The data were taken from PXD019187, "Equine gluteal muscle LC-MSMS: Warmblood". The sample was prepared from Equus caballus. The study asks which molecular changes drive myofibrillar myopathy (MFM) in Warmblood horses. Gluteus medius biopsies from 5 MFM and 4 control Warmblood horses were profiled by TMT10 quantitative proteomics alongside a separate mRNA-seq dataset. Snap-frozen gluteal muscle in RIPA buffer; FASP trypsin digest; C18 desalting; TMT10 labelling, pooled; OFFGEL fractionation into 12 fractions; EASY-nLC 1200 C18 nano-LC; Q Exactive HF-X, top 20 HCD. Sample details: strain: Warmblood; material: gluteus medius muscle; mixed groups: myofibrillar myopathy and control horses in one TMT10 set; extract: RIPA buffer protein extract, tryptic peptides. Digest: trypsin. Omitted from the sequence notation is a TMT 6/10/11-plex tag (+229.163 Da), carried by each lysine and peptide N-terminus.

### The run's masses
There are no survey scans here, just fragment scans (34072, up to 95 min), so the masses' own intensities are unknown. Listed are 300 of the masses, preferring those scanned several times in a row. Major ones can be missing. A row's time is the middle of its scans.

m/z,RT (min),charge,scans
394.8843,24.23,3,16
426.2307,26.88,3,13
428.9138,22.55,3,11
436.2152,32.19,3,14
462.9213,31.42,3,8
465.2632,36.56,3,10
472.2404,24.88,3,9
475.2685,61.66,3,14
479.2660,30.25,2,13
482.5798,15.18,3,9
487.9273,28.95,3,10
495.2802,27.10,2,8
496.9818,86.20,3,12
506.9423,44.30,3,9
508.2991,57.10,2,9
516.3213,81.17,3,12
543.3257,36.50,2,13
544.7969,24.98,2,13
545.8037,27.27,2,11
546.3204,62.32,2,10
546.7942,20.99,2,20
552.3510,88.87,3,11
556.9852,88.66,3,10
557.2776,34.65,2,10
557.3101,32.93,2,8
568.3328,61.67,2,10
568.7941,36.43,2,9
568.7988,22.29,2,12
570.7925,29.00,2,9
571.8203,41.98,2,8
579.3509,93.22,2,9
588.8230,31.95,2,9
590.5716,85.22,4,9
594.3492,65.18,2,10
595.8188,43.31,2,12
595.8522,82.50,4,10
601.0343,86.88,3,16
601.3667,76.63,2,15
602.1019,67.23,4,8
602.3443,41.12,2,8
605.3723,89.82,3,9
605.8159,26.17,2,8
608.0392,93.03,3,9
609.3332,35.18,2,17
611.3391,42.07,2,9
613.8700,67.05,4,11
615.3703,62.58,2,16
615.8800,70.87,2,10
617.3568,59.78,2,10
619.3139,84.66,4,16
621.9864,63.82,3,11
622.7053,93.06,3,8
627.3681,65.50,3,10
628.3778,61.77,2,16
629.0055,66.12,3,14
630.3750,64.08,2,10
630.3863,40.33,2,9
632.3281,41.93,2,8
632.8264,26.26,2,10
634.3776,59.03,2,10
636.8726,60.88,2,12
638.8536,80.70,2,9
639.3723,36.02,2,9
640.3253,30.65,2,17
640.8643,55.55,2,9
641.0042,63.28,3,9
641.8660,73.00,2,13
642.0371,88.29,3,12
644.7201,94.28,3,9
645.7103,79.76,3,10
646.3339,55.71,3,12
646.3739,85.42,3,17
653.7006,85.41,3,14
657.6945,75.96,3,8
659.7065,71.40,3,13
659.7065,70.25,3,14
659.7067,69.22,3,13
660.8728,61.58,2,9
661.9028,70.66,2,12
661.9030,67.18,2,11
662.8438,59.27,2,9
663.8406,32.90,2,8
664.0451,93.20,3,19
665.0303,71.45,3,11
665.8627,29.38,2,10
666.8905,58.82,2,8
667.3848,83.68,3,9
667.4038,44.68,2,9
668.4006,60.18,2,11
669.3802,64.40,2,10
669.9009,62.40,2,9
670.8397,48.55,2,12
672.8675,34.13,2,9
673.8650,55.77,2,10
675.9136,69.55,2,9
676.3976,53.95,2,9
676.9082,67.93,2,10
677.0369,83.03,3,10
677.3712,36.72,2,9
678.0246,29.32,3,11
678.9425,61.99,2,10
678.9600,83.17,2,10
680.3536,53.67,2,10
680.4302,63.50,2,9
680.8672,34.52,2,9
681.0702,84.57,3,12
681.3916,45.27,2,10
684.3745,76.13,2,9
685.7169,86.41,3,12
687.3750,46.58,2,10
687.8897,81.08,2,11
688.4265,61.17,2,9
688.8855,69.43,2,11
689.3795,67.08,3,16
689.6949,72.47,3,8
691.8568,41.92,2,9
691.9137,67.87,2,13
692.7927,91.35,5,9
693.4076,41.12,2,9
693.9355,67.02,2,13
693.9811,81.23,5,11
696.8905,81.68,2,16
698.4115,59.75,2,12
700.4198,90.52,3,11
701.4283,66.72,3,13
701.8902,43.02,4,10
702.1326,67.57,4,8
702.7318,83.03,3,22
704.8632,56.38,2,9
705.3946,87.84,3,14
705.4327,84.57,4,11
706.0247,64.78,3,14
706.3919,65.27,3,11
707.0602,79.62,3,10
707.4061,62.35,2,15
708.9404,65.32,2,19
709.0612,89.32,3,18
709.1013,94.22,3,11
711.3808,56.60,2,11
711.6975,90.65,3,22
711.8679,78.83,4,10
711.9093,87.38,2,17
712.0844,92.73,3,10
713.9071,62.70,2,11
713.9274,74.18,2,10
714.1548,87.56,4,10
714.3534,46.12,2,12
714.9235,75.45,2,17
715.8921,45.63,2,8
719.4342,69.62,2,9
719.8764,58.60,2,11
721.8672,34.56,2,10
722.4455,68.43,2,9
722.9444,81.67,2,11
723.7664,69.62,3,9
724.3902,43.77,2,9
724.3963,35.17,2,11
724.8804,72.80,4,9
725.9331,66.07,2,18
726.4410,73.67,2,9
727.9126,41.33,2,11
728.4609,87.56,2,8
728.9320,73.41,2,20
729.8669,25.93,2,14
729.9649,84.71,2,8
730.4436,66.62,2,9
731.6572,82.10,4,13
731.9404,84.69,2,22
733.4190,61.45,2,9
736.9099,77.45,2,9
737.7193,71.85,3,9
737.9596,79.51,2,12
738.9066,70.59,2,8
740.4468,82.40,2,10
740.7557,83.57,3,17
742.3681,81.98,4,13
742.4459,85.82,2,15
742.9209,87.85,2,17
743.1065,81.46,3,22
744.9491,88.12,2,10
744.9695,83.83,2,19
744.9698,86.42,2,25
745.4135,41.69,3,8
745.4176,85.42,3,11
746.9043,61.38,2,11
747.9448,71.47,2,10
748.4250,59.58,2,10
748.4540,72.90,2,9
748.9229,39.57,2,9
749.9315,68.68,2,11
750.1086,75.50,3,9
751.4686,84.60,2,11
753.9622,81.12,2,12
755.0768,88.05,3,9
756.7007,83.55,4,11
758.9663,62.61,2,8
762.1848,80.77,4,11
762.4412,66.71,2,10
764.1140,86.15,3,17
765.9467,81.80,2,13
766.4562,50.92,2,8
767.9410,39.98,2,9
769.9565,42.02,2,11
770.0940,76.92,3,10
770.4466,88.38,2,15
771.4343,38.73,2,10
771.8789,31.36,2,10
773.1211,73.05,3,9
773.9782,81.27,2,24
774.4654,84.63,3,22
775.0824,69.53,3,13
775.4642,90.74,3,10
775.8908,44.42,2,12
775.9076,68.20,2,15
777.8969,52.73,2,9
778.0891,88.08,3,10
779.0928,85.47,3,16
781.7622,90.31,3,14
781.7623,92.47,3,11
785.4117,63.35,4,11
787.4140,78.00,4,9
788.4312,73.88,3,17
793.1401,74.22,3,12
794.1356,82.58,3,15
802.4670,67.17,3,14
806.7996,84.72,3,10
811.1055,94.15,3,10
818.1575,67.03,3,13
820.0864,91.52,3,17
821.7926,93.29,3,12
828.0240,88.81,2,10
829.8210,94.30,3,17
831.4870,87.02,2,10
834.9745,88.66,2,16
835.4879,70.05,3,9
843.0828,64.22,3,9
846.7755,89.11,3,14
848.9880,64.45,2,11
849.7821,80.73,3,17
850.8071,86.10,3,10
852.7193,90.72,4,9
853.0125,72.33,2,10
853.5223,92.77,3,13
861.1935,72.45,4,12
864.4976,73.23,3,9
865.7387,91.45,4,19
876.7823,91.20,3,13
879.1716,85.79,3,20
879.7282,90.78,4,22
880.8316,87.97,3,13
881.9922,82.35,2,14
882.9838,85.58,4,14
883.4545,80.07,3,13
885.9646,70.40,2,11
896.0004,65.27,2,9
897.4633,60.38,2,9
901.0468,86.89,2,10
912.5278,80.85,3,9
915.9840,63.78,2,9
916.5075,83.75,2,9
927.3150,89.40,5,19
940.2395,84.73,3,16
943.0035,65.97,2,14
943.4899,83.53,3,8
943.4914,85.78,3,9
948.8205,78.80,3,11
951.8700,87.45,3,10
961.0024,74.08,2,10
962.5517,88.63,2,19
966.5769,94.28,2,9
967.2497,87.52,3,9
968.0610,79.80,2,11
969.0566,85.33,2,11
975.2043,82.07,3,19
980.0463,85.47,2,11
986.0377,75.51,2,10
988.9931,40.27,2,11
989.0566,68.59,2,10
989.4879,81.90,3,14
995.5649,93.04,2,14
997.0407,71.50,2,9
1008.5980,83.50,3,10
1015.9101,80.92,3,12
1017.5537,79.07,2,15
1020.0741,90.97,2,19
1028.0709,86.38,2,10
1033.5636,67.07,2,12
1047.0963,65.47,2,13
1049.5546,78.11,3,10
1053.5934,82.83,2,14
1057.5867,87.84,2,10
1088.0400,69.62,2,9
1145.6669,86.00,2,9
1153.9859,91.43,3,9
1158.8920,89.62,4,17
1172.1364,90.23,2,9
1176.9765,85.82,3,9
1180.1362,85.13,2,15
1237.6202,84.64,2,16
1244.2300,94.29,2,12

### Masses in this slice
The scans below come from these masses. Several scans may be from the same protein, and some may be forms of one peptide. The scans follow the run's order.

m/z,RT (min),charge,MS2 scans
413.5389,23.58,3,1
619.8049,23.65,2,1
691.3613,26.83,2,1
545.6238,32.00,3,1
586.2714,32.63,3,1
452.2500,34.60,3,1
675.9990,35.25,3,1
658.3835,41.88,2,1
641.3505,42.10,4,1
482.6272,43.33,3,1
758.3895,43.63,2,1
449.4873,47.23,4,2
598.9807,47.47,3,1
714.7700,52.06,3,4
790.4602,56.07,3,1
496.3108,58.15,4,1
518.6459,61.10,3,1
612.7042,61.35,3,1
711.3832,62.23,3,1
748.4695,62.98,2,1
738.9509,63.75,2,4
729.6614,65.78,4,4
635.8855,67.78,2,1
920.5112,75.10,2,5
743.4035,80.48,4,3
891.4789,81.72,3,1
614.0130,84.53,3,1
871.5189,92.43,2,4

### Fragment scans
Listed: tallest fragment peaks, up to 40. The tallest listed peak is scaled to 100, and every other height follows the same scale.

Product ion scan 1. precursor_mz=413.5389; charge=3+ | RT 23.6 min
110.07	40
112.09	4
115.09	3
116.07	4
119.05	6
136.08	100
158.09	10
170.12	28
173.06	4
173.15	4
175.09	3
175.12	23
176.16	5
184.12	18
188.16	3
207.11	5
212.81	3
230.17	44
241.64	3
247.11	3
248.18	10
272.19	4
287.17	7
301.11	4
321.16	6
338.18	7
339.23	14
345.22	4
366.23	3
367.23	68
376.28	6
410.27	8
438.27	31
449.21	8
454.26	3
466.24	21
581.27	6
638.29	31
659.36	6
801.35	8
Potential peptides:
1. HAYGDQYR | very strong
Fragment annotation:
ion	m/z
imm(H)	110.07
imm(R-NH3)	112.09
imm(Y)	136.08
y(1)-NH3	158.09
GD internal	173.06
y(1)	175.12
b(1)^2	184.12
cleaved tag	230.17
GDQ internal	301.11
y(2)-NH3	321.16
y(2)	338.18
a(1)	339.23
b(1)	367.23
a(2)	410.27
b(2)	438.27
y(3)-NH3	449.21
y(3)	466.24
y(4)	581.27
y(5)	638.29
y(6)	801.35

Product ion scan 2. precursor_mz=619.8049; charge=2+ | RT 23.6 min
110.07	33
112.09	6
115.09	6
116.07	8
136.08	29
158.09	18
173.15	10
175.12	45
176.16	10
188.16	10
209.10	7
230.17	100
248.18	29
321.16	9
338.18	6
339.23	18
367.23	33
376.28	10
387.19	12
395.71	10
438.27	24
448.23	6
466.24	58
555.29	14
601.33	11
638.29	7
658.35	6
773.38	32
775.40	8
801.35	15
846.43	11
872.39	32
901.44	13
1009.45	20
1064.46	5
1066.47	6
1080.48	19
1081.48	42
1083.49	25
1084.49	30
Same neutral mass as scan 1, at another charge and at about the same time. The peaks in common include scan 1's b(1), b(2), y(1), y(2), y(3), y(5) and y(6).
Potential peptides:
1. HAYGDQYR | very strong
Fragment annotation:
ion	m/z
imm(H)	110.07
imm(R-NH3)	112.09
imm(Y)	136.08
y(1)-NH3	158.09
y(1)	175.12
cleaved tag	230.17
y(2)-NH3	321.16
y(2)	338.18
a(1)	339.23
b(1)	367.23
b(5)^2	387.19
b(2)	438.27
y(3)-H2O	448.23
y(3)	466.24
b(3)	601.33
y(5)	638.29
b(4)	658.35
b(5)	773.38
y(6)	801.35
y(7)	872.39
b(6)	901.44

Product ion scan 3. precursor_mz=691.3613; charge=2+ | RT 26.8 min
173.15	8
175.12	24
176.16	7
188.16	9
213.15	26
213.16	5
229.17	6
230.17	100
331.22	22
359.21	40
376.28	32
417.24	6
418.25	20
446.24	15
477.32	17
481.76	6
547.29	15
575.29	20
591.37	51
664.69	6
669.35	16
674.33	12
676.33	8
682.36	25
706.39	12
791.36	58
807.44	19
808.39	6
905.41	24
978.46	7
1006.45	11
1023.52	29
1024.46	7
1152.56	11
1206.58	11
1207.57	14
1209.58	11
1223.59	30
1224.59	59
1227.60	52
Potential peptides:
1. ESETDNTK | very strong
Fragment annotation:
ion	m/z
cleaved tag	230.17
a(1)	331.22
b(1)	359.21
y(1)	376.28
a(2)	418.25
b(2)	446.24
y(2)	477.32
a(3)	547.29
b(3)	575.29
y(3)	591.37
b(4)	676.33
precursor-H2O^2	682.36
y(4)	706.39
b(5)	791.36
y(5)	807.44
b(6)	905.41
a(7)	978.46
b(7)	1006.45
y(7)	1023.52

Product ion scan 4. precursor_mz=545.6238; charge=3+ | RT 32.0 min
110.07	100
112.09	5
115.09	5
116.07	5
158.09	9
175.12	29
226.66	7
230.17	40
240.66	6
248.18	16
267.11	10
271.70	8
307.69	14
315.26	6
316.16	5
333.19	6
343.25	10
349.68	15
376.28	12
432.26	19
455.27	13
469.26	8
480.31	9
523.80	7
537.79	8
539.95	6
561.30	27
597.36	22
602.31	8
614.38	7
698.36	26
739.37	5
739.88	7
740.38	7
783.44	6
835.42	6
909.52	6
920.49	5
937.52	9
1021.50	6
Potential peptides:
1. LRDWHHEVSAR | very strong
Fragment annotation:
ion	m/z
imm(H)	110.07
imm(R-NH3)	112.09
y(1)-NH3	158.09
y(1)	175.12
cleaved tag	230.17
HE internal	267.11
b(3)^2	307.69
a(1)	315.26
y(3)-NH3	316.16
y(3)	333.19
b(1)	343.25
y(6)^2	349.68
y(4)	432.26
b(5)^2	469.26
b(6)^2	537.79
precursor-NH3^3	539.95
y(5)	561.30
b(3)-NH3	597.36
b(7)^2	602.31
b(3)	614.38
y(6)	698.36
b(4)-NH3	783.44
y(7)	835.42
a(5)	909.52
b(5)-NH3	920.49
b(5)	937.52
y(8)	1021.50

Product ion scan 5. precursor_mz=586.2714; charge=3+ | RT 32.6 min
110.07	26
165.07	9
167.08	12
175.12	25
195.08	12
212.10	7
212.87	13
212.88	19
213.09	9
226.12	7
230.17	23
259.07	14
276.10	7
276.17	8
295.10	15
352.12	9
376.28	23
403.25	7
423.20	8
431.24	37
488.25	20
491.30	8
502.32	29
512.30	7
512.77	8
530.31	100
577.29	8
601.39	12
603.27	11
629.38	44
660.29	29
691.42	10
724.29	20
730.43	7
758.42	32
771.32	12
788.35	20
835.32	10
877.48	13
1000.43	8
Potential peptides:
1. GGSVVEM(+15.99)QGDEM(+15.99)TR | very strong
Fragment annotation:
ion	m/z
y(1)	175.12
y(3)^2	212.10
cleaved tag	230.17
M(+15.99)Q internal	276.10
y(2)	276.17
a(3)	403.25
y(3)	423.20
b(3)	431.24
y(4)-CH4SO	488.25
a(4)	502.32
b(4)-H2O	512.30
b(4)	530.31
a(5)	601.39
y(5)-CH4SO	603.27
b(5)	629.38
y(6)-CH4SO	660.29
y(6)	724.29
a(6)	730.43
b(6)	758.42
y(7)-CH4SO	788.35
y(7)-NH3	835.32

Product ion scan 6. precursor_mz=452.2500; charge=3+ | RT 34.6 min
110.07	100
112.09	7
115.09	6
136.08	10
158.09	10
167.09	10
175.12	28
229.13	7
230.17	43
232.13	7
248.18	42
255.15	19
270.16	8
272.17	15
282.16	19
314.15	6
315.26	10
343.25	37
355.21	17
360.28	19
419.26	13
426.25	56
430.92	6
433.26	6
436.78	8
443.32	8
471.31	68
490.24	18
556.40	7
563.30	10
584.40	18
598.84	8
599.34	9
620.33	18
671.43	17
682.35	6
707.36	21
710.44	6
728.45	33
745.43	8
Potential peptides:
1. LQLSGHAM(+15.99)PR | very strong
Fragment annotation:
ion	m/z
imm(H)	110.07
imm(R-NH3)	112.09
y(1)-NH3	158.09
y(1)	175.12
cleaved tag	230.17
y(2)-NH3	255.15
y(2)	272.17
y(5)-CH4SO^2	282.16
y(5)^2	314.15
a(1)	315.26
b(1)	343.25
y(3)-CH4SO	355.21
y(4)-CH4SO	426.25
precursor-CH4SO^3	430.92
b(6)^2	433.26
a(2)	443.32
b(2)	471.31
y(4)	490.24
a(3)	556.40
y(5)-CH4SO	563.30
b(3)	584.40
y(6)-CH4SO	620.33
b(4)	671.43
y(7)-CH4SO	707.36
b(5)-H2O	710.44
b(5)	728.45

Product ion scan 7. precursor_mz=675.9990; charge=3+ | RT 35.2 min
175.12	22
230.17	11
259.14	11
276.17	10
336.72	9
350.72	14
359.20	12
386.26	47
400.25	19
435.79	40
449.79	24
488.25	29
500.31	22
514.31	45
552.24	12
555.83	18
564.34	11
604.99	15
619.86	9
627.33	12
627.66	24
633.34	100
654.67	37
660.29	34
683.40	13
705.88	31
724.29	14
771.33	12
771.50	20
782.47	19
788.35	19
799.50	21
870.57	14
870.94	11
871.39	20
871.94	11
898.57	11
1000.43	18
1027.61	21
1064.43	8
Against scan 5, this peptide measures about 269.18 Da heavier. The peaks in common include that scan's y(1), y(2) and y(6). Moved by the same mass: that scan's b(4) to 799.50 (b(6) here), b(5) to 898.57 (b(7) here), b(6) to 1027.61 (b(8) here).
Potential peptides:
1. IRGGSVVEM(+15.99)QGDEM(+15.99)TR | very strong
Fragment annotation:
ion	m/z
y(1)	175.12
cleaved tag	230.17
y(2)-NH3	259.14
y(2)	276.17
b(5)^2	350.72
y(3)-CH4SO	359.20
b(6)^2	400.25
b(7)^2	449.79
y(4)-CH4SO	488.25
b(8)^2	514.31
y(4)	552.24
precursor-CH4SO^3	654.67
y(6)-CH4SO	660.29
b(5)-NH3	683.40
y(6)	724.29
a(6)	771.50
b(6)-NH3	782.47
y(7)-CH4SO	788.35
b(6)	799.50
a(7)	870.57
b(7)	898.57
b(8)	1027.61
y(9)-CH4SO	1064.43

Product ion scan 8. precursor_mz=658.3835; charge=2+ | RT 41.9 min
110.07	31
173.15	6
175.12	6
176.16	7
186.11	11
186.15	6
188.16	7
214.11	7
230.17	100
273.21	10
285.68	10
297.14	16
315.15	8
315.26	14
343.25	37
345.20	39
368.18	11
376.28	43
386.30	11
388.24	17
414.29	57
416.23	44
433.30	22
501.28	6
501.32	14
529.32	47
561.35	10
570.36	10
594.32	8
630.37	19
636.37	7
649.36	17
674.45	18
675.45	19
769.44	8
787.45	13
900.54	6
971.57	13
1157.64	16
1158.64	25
Potential peptides:
1. DALEPGQK | very strong
Fragment annotation:
ion	m/z
cleaved tag	230.17
b(1)	345.20
y(1)	376.28
a(2)	388.24
b(2)	416.23
a(3)	501.32
b(3)	529.32
y(3)	561.35
y(5)-H2O	769.44
y(5)	787.45
y(6)	900.54
y(7)	971.57

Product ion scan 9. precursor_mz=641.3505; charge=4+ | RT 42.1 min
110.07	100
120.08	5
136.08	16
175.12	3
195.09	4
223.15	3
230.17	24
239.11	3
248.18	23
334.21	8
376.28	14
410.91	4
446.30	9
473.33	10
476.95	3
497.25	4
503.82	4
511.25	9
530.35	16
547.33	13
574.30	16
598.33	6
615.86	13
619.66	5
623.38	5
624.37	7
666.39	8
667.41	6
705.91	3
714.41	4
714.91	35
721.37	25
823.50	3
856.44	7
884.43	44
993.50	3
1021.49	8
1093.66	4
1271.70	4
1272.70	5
Potential peptides:
1. NTEFYHIPTHSDASKK | very strong
Fragment annotation:
ion	m/z
imm(H)	110.07
imm(F)	120.08
imm(Y)	136.08
cleaved tag	230.17
TH internal	239.11
y(1)	376.28
y(7)^3	410.91
y(4)^2	446.30
y(9)^3	476.95
y(5)^2	503.82
b(6)^2	511.25
y(6)^2	547.33
b(3)	574.30
y(7)^2	615.86
y(8)^2	666.39
y(9)-H2O^2	705.91
y(9)^2	714.91
b(4)	721.37
a(5)	856.44
b(5)	884.43
a(6)	993.50
b(6)	1021.49
y(6)	1093.66

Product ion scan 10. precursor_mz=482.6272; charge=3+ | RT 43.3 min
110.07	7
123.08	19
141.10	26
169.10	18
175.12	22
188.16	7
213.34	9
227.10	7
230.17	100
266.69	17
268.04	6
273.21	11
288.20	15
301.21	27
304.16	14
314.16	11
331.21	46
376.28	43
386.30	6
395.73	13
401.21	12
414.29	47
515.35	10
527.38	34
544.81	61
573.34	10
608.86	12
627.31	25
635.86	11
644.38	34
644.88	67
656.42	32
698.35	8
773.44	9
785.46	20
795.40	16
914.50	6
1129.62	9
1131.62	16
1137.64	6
Potential peptides:
1. ALLEEERK | very strong
Fragment annotation:
ion	m/z
cleaved tag	230.17
y(2)^2	266.69
a(1)	273.21
b(1)	301.21
y(3)^2	331.21
y(1)	376.28
a(2)	386.30
y(4)^2	395.73
b(2)	414.29
y(2)-NH3	515.35
b(3)	527.38
y(7)^2	573.34
b(4)	656.42
y(4)-NH3	773.44
b(5)	785.46
b(6)	914.50

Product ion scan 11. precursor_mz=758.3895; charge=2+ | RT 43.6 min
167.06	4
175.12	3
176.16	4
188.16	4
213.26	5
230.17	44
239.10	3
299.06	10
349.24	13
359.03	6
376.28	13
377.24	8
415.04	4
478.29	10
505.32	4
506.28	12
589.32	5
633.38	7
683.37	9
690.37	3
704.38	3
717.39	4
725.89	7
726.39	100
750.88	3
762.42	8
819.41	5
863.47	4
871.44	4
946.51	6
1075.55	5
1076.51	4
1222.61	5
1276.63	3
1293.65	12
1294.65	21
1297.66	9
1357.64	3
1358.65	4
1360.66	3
Potential peptides:
1. FEM(+15.99)TEQEK | very strong
Fragment annotation:
ion	m/z
cleaved tag	230.17
a(1)	349.24
y(1)	376.28
b(1)	377.24
a(2)	478.29
y(2)	505.32
b(2)	506.28
b(3)-CH4SO	589.32
y(3)	633.38
b(4)-CH4SO	690.37
precursor-CH4SO^2	726.39
y(4)	762.42
b(5)-CH4SO	819.41
y(5)	863.47
y(6)-CH4SO	946.51
y(7)-CH4SO	1075.55
b(7)-CH4SO	1076.51

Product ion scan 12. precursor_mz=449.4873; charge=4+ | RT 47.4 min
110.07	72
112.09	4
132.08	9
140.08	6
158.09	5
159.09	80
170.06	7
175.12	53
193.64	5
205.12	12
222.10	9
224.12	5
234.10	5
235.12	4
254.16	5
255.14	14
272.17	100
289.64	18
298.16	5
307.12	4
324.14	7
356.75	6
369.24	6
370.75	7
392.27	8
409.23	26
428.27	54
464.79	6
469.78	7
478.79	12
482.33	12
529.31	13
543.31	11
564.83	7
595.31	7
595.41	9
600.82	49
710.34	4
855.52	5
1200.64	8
Potential peptides:
1. RLIQDTEDWHPR | very strong
Fragment annotation:
ion	m/z
imm(H)	110.07
imm(R-NH3)	112.09
y(1)-NH3	158.09
imm(W)	159.09
y(1)	175.12
b(1)^2	193.64
y(3)^2	205.12
HP internal	235.12
y(2)-H2O	254.16
y(2)-NH3	255.14
y(2)	272.17
y(4)-NH3^2	289.64
y(4)^2	298.16
WH internal	324.14
b(4)^2	370.75
y(3)	409.23
b(5)^2	428.27
b(6)-H2O^2	469.78
b(6)^2	478.79
b(2)-NH3	482.33
b(7)^2	543.31
y(4)	595.31
b(3)-NH3	595.41
b(8)^2	600.82
y(5)	710.34
b(5)	855.52
b(8)	1200.64

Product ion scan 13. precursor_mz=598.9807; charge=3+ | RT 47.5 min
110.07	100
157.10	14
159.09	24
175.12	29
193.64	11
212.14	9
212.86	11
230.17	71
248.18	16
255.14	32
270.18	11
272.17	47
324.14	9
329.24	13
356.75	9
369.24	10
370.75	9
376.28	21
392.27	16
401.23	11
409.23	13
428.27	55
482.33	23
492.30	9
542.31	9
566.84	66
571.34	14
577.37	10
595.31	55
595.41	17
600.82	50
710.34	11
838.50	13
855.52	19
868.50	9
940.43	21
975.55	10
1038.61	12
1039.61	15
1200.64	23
The same neutral mass as scan 12, in a different charge state and at about the same time. The peaks in common include scan 12's b(5)^2, b(8), b(8)^2, y(1), y(2), y(3), y(4) and y(5).
Potential peptides:
1. RLIQDTEDWHPR | very strong
Fragment annotation:
ion	m/z
imm(H)	110.07
imm(W)	159.09
y(1)	175.12
b(1)^2	193.64
cleaved tag	230.17
y(2)-NH3	255.14
y(2)	272.17
WH internal	324.14
b(4)^2	370.75
y(3)	409.23
b(5)^2	428.27
b(2)-NH3	482.33
y(4)	595.31
b(3)-NH3	595.41
b(8)^2	600.82
y(5)	710.34
b(5)-NH3	838.50
b(5)	855.52
y(7)	940.43
b(8)	1200.64

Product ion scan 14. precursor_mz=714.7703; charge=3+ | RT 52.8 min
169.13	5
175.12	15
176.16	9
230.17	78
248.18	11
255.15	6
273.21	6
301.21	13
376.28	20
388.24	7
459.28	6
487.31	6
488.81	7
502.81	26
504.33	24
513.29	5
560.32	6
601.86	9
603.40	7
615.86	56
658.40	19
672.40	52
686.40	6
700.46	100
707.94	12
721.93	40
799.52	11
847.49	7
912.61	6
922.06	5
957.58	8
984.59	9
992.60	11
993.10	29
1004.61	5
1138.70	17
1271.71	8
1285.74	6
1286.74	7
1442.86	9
Potential peptides:
1. ASATSKPELVPVQK | very strong
Fragment annotation:
ion	m/z
cleaved tag	230.17
a(1)	273.21
b(1)	301.21
y(1)	376.28
b(2)	388.24
b(3)	459.28
y(2)-NH3	487.31
b(6)^2	502.81
y(2)	504.33
b(4)	560.32
y(3)	603.40
b(8)^2	615.86
b(9)^2	672.40
y(4)	700.46
b(10)^2	721.93
y(5)	799.52
y(6)	912.61
b(6)	1004.61
y(8)	1138.70
b(10)	1442.86

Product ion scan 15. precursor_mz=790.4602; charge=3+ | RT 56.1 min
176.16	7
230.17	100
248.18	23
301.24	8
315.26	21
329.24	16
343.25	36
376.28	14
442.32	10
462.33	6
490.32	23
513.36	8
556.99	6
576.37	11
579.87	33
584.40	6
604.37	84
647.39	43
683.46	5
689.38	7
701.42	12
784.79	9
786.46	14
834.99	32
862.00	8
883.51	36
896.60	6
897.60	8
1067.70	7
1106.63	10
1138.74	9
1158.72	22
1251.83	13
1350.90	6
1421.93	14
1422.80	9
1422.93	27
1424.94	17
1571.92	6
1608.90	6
Potential peptides:
1. LFNPPPTNTPGKPSSK | very strong
Fragment annotation:
ion	m/z
cleaved tag	230.17
a(1)	315.26
b(1)	343.25
y(1)	376.28
a(2)	462.33
b(2)	490.32
a(3)	576.37
y(7)^2	579.87
b(3)	604.37
y(4)	647.39
b(4)	701.42
precursor-NH3^3	784.79
y(11)^2	786.46
y(12)^2	834.99
b(12)^2	862.00
y(13)^2	883.51
y(7)	1158.72
y(11)	1571.92

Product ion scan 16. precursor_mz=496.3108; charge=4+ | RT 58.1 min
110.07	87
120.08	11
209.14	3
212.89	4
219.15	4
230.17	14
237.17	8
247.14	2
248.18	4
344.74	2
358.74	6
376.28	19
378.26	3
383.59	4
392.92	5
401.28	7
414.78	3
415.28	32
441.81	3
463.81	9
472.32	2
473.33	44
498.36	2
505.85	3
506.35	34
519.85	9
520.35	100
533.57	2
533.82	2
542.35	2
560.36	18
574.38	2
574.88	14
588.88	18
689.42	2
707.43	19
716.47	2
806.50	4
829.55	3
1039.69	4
Potential peptides:
1. EKIPLHVFSPK | very strong
Fragment annotation:
ion	m/z
imm(H)	110.07
imm(F)	120.08
VF-CO internal	219.15
cleaved tag	230.17
y(2)^2	237.17
VF internal	247.14
b(2)^2	358.74
y(1)	376.28
b(6)^3	392.92
b(3)^2	415.28
b(4)^2	463.81
y(2)	473.33
b(5)^2	520.35
y(3)-H2O	542.35
y(3)	560.36
b(6)^2	588.88
y(4)-H2O	689.42
y(4)	707.43
b(2)	716.47
y(5)	806.50
b(3)	829.55
b(5)	1039.69

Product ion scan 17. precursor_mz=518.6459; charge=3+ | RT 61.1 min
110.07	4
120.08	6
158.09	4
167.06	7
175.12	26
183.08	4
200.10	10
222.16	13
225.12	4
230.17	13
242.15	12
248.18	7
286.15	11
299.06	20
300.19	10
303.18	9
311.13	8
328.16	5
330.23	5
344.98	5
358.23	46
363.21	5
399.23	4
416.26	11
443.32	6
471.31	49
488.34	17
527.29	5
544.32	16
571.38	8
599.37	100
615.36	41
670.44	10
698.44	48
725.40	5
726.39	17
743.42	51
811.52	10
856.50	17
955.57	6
Potential peptides:
1. QIQVLQAQLQR | very strong
Fragment annotation:
ion	m/z
y(1)-NH3	158.09
y(1)	175.12
QA internal	200.10
cleaved tag	230.17
IQ internal	242.15
y(2)-NH3	286.15
y(2)	303.18
QAQ internal	328.16
a(1)	330.23
b(1)	358.23
y(3)-NH3	399.23
y(3)	416.26
a(2)	443.32
b(2)	471.31
y(4)-NH3	527.29
y(4)	544.32
a(3)	571.38
b(3)	599.37
y(5)	615.36
a(4)	670.44
b(4)	698.44
y(6)-NH3	726.39
y(6)	743.42
b(5)	811.52
y(7)	856.50
y(8)	955.57

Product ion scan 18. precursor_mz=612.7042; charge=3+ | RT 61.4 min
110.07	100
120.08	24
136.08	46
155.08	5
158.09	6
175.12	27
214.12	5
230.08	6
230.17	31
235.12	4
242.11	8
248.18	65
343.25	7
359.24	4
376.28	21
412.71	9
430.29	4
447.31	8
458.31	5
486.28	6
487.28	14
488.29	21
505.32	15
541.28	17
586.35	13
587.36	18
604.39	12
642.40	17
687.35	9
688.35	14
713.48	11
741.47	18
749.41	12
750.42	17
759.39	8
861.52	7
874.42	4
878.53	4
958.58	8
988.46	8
Potential peptides:
1. LIEGVHPGSLVEK | very strong
Fragment annotation:
ion	m/z
imm(H)	110.07
cleaved tag	230.17
PGS internal	242.11
b(1)	343.25
y(4)^2	359.24
y(1)	376.28
b(7)^2	488.29
y(2)	505.32
y(3)-NH3	587.36
y(3)	604.39
b(4)	642.40
a(5)	713.48
b(5)	741.47
y(6)	861.52
b(6)	878.53
y(7)	958.58

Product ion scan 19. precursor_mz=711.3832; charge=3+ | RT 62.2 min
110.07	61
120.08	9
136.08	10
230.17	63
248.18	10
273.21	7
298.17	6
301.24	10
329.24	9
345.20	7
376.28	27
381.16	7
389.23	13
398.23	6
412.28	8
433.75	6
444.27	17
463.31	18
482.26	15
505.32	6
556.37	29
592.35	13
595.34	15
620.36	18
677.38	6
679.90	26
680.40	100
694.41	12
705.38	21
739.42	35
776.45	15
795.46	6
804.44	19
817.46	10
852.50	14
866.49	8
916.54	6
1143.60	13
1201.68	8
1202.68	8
Potential peptides:
1. DHLVTAYNHLFESK | very strong
Fragment annotation:
ion	m/z
imm(H)	110.07
imm(F)	120.08
imm(Y)	136.08
cleaved tag	230.17
b(3)^2	298.17
b(1)	345.20
y(1)	376.28
b(5)-H2O^2	389.23
b(5)^2	398.23
b(6)^2	433.75
y(2)	463.31
b(2)	482.26
y(3)	592.35
b(3)	595.34
b(4)	694.41
y(4)	739.42
b(5)	795.46
y(5)	852.50
b(6)	866.49
b(8)	1143.60

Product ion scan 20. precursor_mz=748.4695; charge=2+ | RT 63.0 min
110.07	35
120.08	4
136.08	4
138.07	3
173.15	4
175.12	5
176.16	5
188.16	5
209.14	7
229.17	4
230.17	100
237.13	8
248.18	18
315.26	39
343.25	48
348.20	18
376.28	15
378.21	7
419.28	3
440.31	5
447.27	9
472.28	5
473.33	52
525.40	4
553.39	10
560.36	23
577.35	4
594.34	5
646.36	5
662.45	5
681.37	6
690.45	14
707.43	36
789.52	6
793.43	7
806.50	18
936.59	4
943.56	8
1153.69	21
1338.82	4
Relative to scan 16, the neutral mass is about 486.29 Da lighter. The peaks in common include that scan's y(1), y(2), y(3), y(4) and y(5). Moved by the same mass: scan 16's b(5) to 553.39 (b(3) here).
Potential peptides:
1. IPLHVFSPK | very strong
Fragment annotation:
ion	m/z
imm(H)	110.07
imm(F)	120.08
HV-CO internal	209.14
cleaved tag	230.17
HV internal	237.13
a(1)	315.26
b(1)	343.25
PLH internal	348.20
y(1)	376.28
b(2)	440.31
PLHV internal	447.27
y(6)^2	472.28
y(2)	473.33
a(3)	525.40
b(3)	553.39
y(3)	560.36
y(8)^2	577.35
PLHVF internal	594.34
a(4)	662.45
PLHVFS internal	681.37
b(4)	690.45
y(4)	707.43
b(5)	789.52
y(5)	806.50
b(6)	936.59
y(6)	943.56
y(8)	1153.69

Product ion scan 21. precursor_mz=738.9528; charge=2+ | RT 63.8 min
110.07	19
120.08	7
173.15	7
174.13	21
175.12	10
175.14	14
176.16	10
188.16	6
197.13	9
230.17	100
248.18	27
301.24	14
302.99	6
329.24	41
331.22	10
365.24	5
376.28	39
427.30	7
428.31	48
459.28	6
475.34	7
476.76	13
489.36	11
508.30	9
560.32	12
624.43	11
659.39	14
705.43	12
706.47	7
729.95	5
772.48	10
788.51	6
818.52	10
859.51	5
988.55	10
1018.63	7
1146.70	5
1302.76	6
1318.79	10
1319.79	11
Potential peptides:
1. TQTVLSELK | very strong
Fragment annotation:
ion	m/z
cleaved tag	230.17
b(1)	331.22
y(1)	376.28
b(2)	459.28
y(2)	489.36
b(3)	560.32
b(4)	659.39
y(4)	705.43
precursor-H2O^2	729.95
b(5)	772.48
y(5)	818.52
b(6)	859.51
b(7)	988.55
y(7)	1018.63
y(8)	1146.70

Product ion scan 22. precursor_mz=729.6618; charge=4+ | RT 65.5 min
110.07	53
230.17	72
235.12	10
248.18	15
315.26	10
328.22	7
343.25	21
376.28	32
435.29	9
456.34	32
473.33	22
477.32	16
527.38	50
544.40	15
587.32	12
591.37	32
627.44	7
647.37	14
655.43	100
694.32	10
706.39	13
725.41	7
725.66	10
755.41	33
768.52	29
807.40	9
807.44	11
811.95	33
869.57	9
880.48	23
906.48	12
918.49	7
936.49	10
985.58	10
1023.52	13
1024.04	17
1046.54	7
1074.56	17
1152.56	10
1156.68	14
Against scan 3, this peptide measures about 1533.91 Da heavier. The peaks in common include scan 3's y(1), y(2), y(3), y(4), y(5) and y(7).
Potential peptides:
1. ILAQITGTEHLKESETDNTK | very strong
Fragment annotation:
ion	m/z
imm(H)	110.07
cleaved tag	230.17
a(1)	315.26
b(1)	343.25
y(1)	376.28
b(2)	456.34
y(2)	477.32
b(3)	527.38
y(11)^3	587.32
y(3)	591.37
a(4)	627.44
b(10)^2	647.37
b(4)	655.43
y(4)	706.39
precursor-NH3^4	725.41
precursor-NH3^4 M+1	725.66
y(9)^2	755.41
b(5)	768.52
y(5)	807.44
y(10)^2	811.95
b(6)	869.57
y(11)^2	880.48
y(6)	936.49
y(7)	1023.52
y(14)^2	1024.04
y(15)^2	1074.56
y(8)	1152.56
b(9)	1156.68
Probably co-isolated: GYDELVPHQISVVSEER/3 at m/z 729.38, with b(4) 694.32, b(5) 807.40, b(6) 906.48, y(8) 918.49, y(9) 1046.54

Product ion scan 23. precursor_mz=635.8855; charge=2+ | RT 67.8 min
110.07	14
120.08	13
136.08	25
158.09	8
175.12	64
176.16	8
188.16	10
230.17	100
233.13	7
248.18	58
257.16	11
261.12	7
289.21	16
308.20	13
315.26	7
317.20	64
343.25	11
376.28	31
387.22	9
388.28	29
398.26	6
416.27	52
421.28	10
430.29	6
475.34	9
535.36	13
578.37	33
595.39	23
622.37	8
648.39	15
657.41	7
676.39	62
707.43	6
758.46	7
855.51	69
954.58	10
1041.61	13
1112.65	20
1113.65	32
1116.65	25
Potential peptides:
1. VTTNLPQLR | weak
Fragment annotation:
ion	m/z
y(1)-NH3	158.09
y(1)	175.12
cleaved tag	230.17
y(4)^2	257.16
b(2)	430.29
b(5)	758.46
b(6)	855.51

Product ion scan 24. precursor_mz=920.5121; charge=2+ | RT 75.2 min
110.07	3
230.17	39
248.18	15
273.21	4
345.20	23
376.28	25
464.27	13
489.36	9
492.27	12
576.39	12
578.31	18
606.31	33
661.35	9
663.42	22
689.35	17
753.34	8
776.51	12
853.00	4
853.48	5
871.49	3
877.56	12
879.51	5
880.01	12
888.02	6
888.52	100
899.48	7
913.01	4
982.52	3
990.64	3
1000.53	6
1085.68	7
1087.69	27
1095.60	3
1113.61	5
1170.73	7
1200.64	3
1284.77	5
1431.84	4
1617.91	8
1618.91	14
Potential peptides:
1. DFNM(+15.99)PLTISSLK | very strong
Fragment annotation:
ion	m/z
cleaved tag	230.17
b(1)	345.20
y(1)	376.28
a(2)	464.27
y(2)	489.36
b(2)	492.27
y(3)	576.39
a(3)	578.31
b(3)	606.31
y(4)	663.42
b(4)-CH4SO	689.35
b(4)	753.34
y(5)	776.51
y(6)	877.56
precursor-CH4SO^2	888.52
b(6)-CH4SO	899.48
y(7)	990.64
b(7)-CH4SO	1000.53
y(8)	1087.69
b(8)-CH4SO	1113.61
y(9)-CH4SO	1170.73
b(9)-CH4SO	1200.64
y(10)-CH4SO	1284.77
y(11)-CH4SO	1431.84

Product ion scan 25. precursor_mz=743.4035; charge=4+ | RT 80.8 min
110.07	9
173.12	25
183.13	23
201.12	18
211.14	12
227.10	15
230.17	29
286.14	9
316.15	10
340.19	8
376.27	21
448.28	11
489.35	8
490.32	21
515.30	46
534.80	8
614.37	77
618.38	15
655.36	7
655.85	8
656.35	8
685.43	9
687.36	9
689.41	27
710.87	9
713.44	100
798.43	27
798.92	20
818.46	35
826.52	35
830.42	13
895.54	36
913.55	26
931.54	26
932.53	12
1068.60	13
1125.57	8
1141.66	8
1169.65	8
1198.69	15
Potential peptides:
1. IGDVVLSIDGISAQGM(+15.99)THLEAQNK | very strong
Fragment annotation:
ion	m/z
imm(H)	110.07
LS internal	201.12
cleaved tag	230.17
IDG internal	286.14
y(1)	376.27
y(2)	490.32
b(3)	515.30
y(7)^2	534.80
b(4)	614.37
y(3)	618.38
y(10)-CH4SO^2	655.36
y(10)^2	687.36
y(4)	689.41
b(5)	713.44
y(5)	818.46
b(6)	826.52
y(13)^2	830.42
b(7)-H2O	895.54
b(7)	913.55
y(6)	931.54
y(7)	1068.60
b(9)	1141.66
y(8)	1169.65
b(10)	1198.69

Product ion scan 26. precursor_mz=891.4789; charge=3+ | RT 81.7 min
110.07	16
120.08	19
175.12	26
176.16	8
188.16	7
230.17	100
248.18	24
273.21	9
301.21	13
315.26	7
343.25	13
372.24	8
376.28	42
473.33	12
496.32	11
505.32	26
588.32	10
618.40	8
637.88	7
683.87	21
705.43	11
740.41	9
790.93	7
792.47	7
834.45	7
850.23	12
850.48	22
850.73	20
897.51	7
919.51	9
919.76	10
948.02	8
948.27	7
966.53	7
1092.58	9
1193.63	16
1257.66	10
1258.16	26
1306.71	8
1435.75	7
Potential peptides:
1. AASEYEKEITSLQNSFQLR | very strong
Fragment annotation:
ion	m/z
imm(F)	120.08
y(1)	175.12
cleaved tag	230.17
a(1)	273.21
b(1)	301.21
b(2)	372.24
b(4)	588.32
b(8)^2	683.87
b(9)^2	740.41
b(10)^2	790.93
b(11)^2	834.45
y(9)	1092.58
y(10)	1193.63
y(11)	1306.71
y(12)	1435.75

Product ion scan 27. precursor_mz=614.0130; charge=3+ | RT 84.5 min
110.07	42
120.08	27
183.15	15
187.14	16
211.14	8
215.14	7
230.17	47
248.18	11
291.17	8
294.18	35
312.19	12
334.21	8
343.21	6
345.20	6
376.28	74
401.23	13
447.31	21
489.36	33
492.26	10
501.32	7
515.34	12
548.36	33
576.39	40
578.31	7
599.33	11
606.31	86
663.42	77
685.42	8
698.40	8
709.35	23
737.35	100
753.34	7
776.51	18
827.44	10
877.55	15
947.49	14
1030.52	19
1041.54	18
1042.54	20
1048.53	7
Same neutral mass as scan 24, at another charge, but 9 min later. Shared peaks include scan 24's b(3), b(4), y(1), y(2), y(3), y(4), y(5) and y(6).
Potential peptides:
1. DFNM(+15.99)PLTISSLK | very strong
Fragment annotation:
ion	m/z
imm(F)	120.08
PL-CO internal	183.15
LT-CO internal	187.14
PL internal	211.14
LT internal	215.14
cleaved tag	230.17
PLT-H2O internal	294.18
PLT internal	312.19
b(1)	345.20
y(1)	376.28
y(2)	489.36
b(2)	492.26
y(3)	576.39
a(3)	578.31
b(3)	606.31
y(4)	663.42
b(4)	753.34
y(5)	776.51
y(6)	877.55
Probably co-isolated: GNPTVEVDLHTAK/3 at m/z 613.68, with b(2) 401.23, y(2) 447.31, y(3) 548.36, b(4) 599.33, y(4) 685.42, b(5) 698.40, b(6) 827.44, b(8) 1041.54

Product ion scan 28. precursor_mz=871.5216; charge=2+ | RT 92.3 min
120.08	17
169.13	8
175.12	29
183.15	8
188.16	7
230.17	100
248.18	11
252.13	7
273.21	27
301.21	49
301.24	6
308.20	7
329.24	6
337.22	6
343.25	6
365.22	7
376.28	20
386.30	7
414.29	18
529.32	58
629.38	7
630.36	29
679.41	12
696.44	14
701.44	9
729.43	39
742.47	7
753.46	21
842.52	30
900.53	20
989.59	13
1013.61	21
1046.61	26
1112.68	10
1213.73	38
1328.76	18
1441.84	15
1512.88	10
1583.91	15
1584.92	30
Potential peptides:
1. ALDTVLFGPPLLTR | very strong
Fragment annotation:
ion	m/z
imm(F)	120.08
y(1)	175.12
cleaved tag	230.17
GPP internal	252.13
a(1)	273.21
b(1)	301.21
PPL internal	308.20
GPPL internal	365.22
a(2)	386.30
b(2)	414.29
b(3)	529.32
b(4)	630.36
y(6)-NH3	679.41
y(6)	696.44
a(5)	701.44
b(5)	729.43
y(7)	753.46
b(6)	842.52
y(8)	900.53
b(7)	989.59
y(9)	1013.61
b(8)	1046.61
y(10)	1112.68
y(11)	1213.73
y(12)	1328.76
y(13)	1441.84

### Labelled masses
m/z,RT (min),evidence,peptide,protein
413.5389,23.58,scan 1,HAYGDQYR,IDH1
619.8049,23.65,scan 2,HAYGDQYR,IDH1
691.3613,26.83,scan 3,ESETDNTK,PDLIM5
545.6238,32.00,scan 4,LRDWHHEVSAR,PDLIM5
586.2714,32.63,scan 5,GGSVVEM(+15.99)QGDEM(+15.99)TR,IDH1
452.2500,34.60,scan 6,LQLSGHAM(+15.99)PR,STIM1
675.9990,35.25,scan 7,IRGGSVVEM(+15.99)QGDEM(+15.99)TR,IDH1
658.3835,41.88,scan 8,DALEPGQK,APRT
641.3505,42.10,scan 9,NTEFYHIPTHSDASKK,PDLIM5
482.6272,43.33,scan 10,ALLEEERK,SLMAP
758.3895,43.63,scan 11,FEM(+15.99)TEQEK,SLMAP
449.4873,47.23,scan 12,RLIQDTEDWHPR,PDLIM5
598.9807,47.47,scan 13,RLIQDTEDWHPR,PDLIM5
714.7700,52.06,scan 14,ASATSKPELVPVQK,PDLIM5
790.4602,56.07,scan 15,LFNPPPTNTPGKPSSK,TAPT1
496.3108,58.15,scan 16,EKIPLHVFSPK,PDLIM5
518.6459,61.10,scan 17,QIQVLQAQLQR,SLMAP
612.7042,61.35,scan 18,LIEGVHPGSLVEK,STIM1
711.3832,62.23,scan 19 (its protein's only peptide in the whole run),DHLVTAYNHLFESK,FKBP3 (rests on one peptide)
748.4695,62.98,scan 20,IPLHVFSPK,PDLIM5
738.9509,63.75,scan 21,TQTVLSELK,SLMAP
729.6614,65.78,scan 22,ILAQITGTEHLKESETDNTK,PDLIM5
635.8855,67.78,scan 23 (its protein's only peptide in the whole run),VTTNLPQLR (only a guess),"MFF, if the peptide is right (rests on one peptide)"
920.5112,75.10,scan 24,DFNM(+15.99)PLTISSLK,PDLIM5
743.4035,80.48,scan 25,IGDVVLSIDGISAQGM(+15.99)THLEAQNK,PDLIM5
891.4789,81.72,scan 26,AASEYEKEITSLQNSFQLR,SLMAP
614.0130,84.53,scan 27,DFNM(+15.99)PLTISSLK,PDLIM5
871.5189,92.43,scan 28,ALDTVLFGPPLLTR,STIM1

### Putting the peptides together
- Scans 1, 2, 5 and 7: 3 peptides of isocitrate dehydrogenase (NADP(+)) (IDH1, A0A9L0TM63). These scans cover residues 232-247 and 360-367 of its 641 residues.
- Scans 3, 4, 9, 12, 13, 14, 16, 20, 22, 24, 25 and 27: 10 peptides of PDZ and LIM domain 5 (PDLIM5, A0A5F5PRT5). These scans cover residues 23-34, 46-69, 84-97, 149-176, 187-206, 210-220 and 224-234 of its 239 residues.
- Scans 6, 18 and 28: 3 peptides of Stromal interaction molecule 1 (STIM1, A0A9L0SE23). These scans cover residues 157-166, 194-207 and 696-708 of its 822 residues.
- Scans 10, 11, 17, 21 and 26: 5 peptides of Sarcolemmal membrane-associated protein (SLMAP, F7BKX2). These scans cover residues 525-532, 544-554, 622-640, 757-765 and 768-775 of its 825 residues.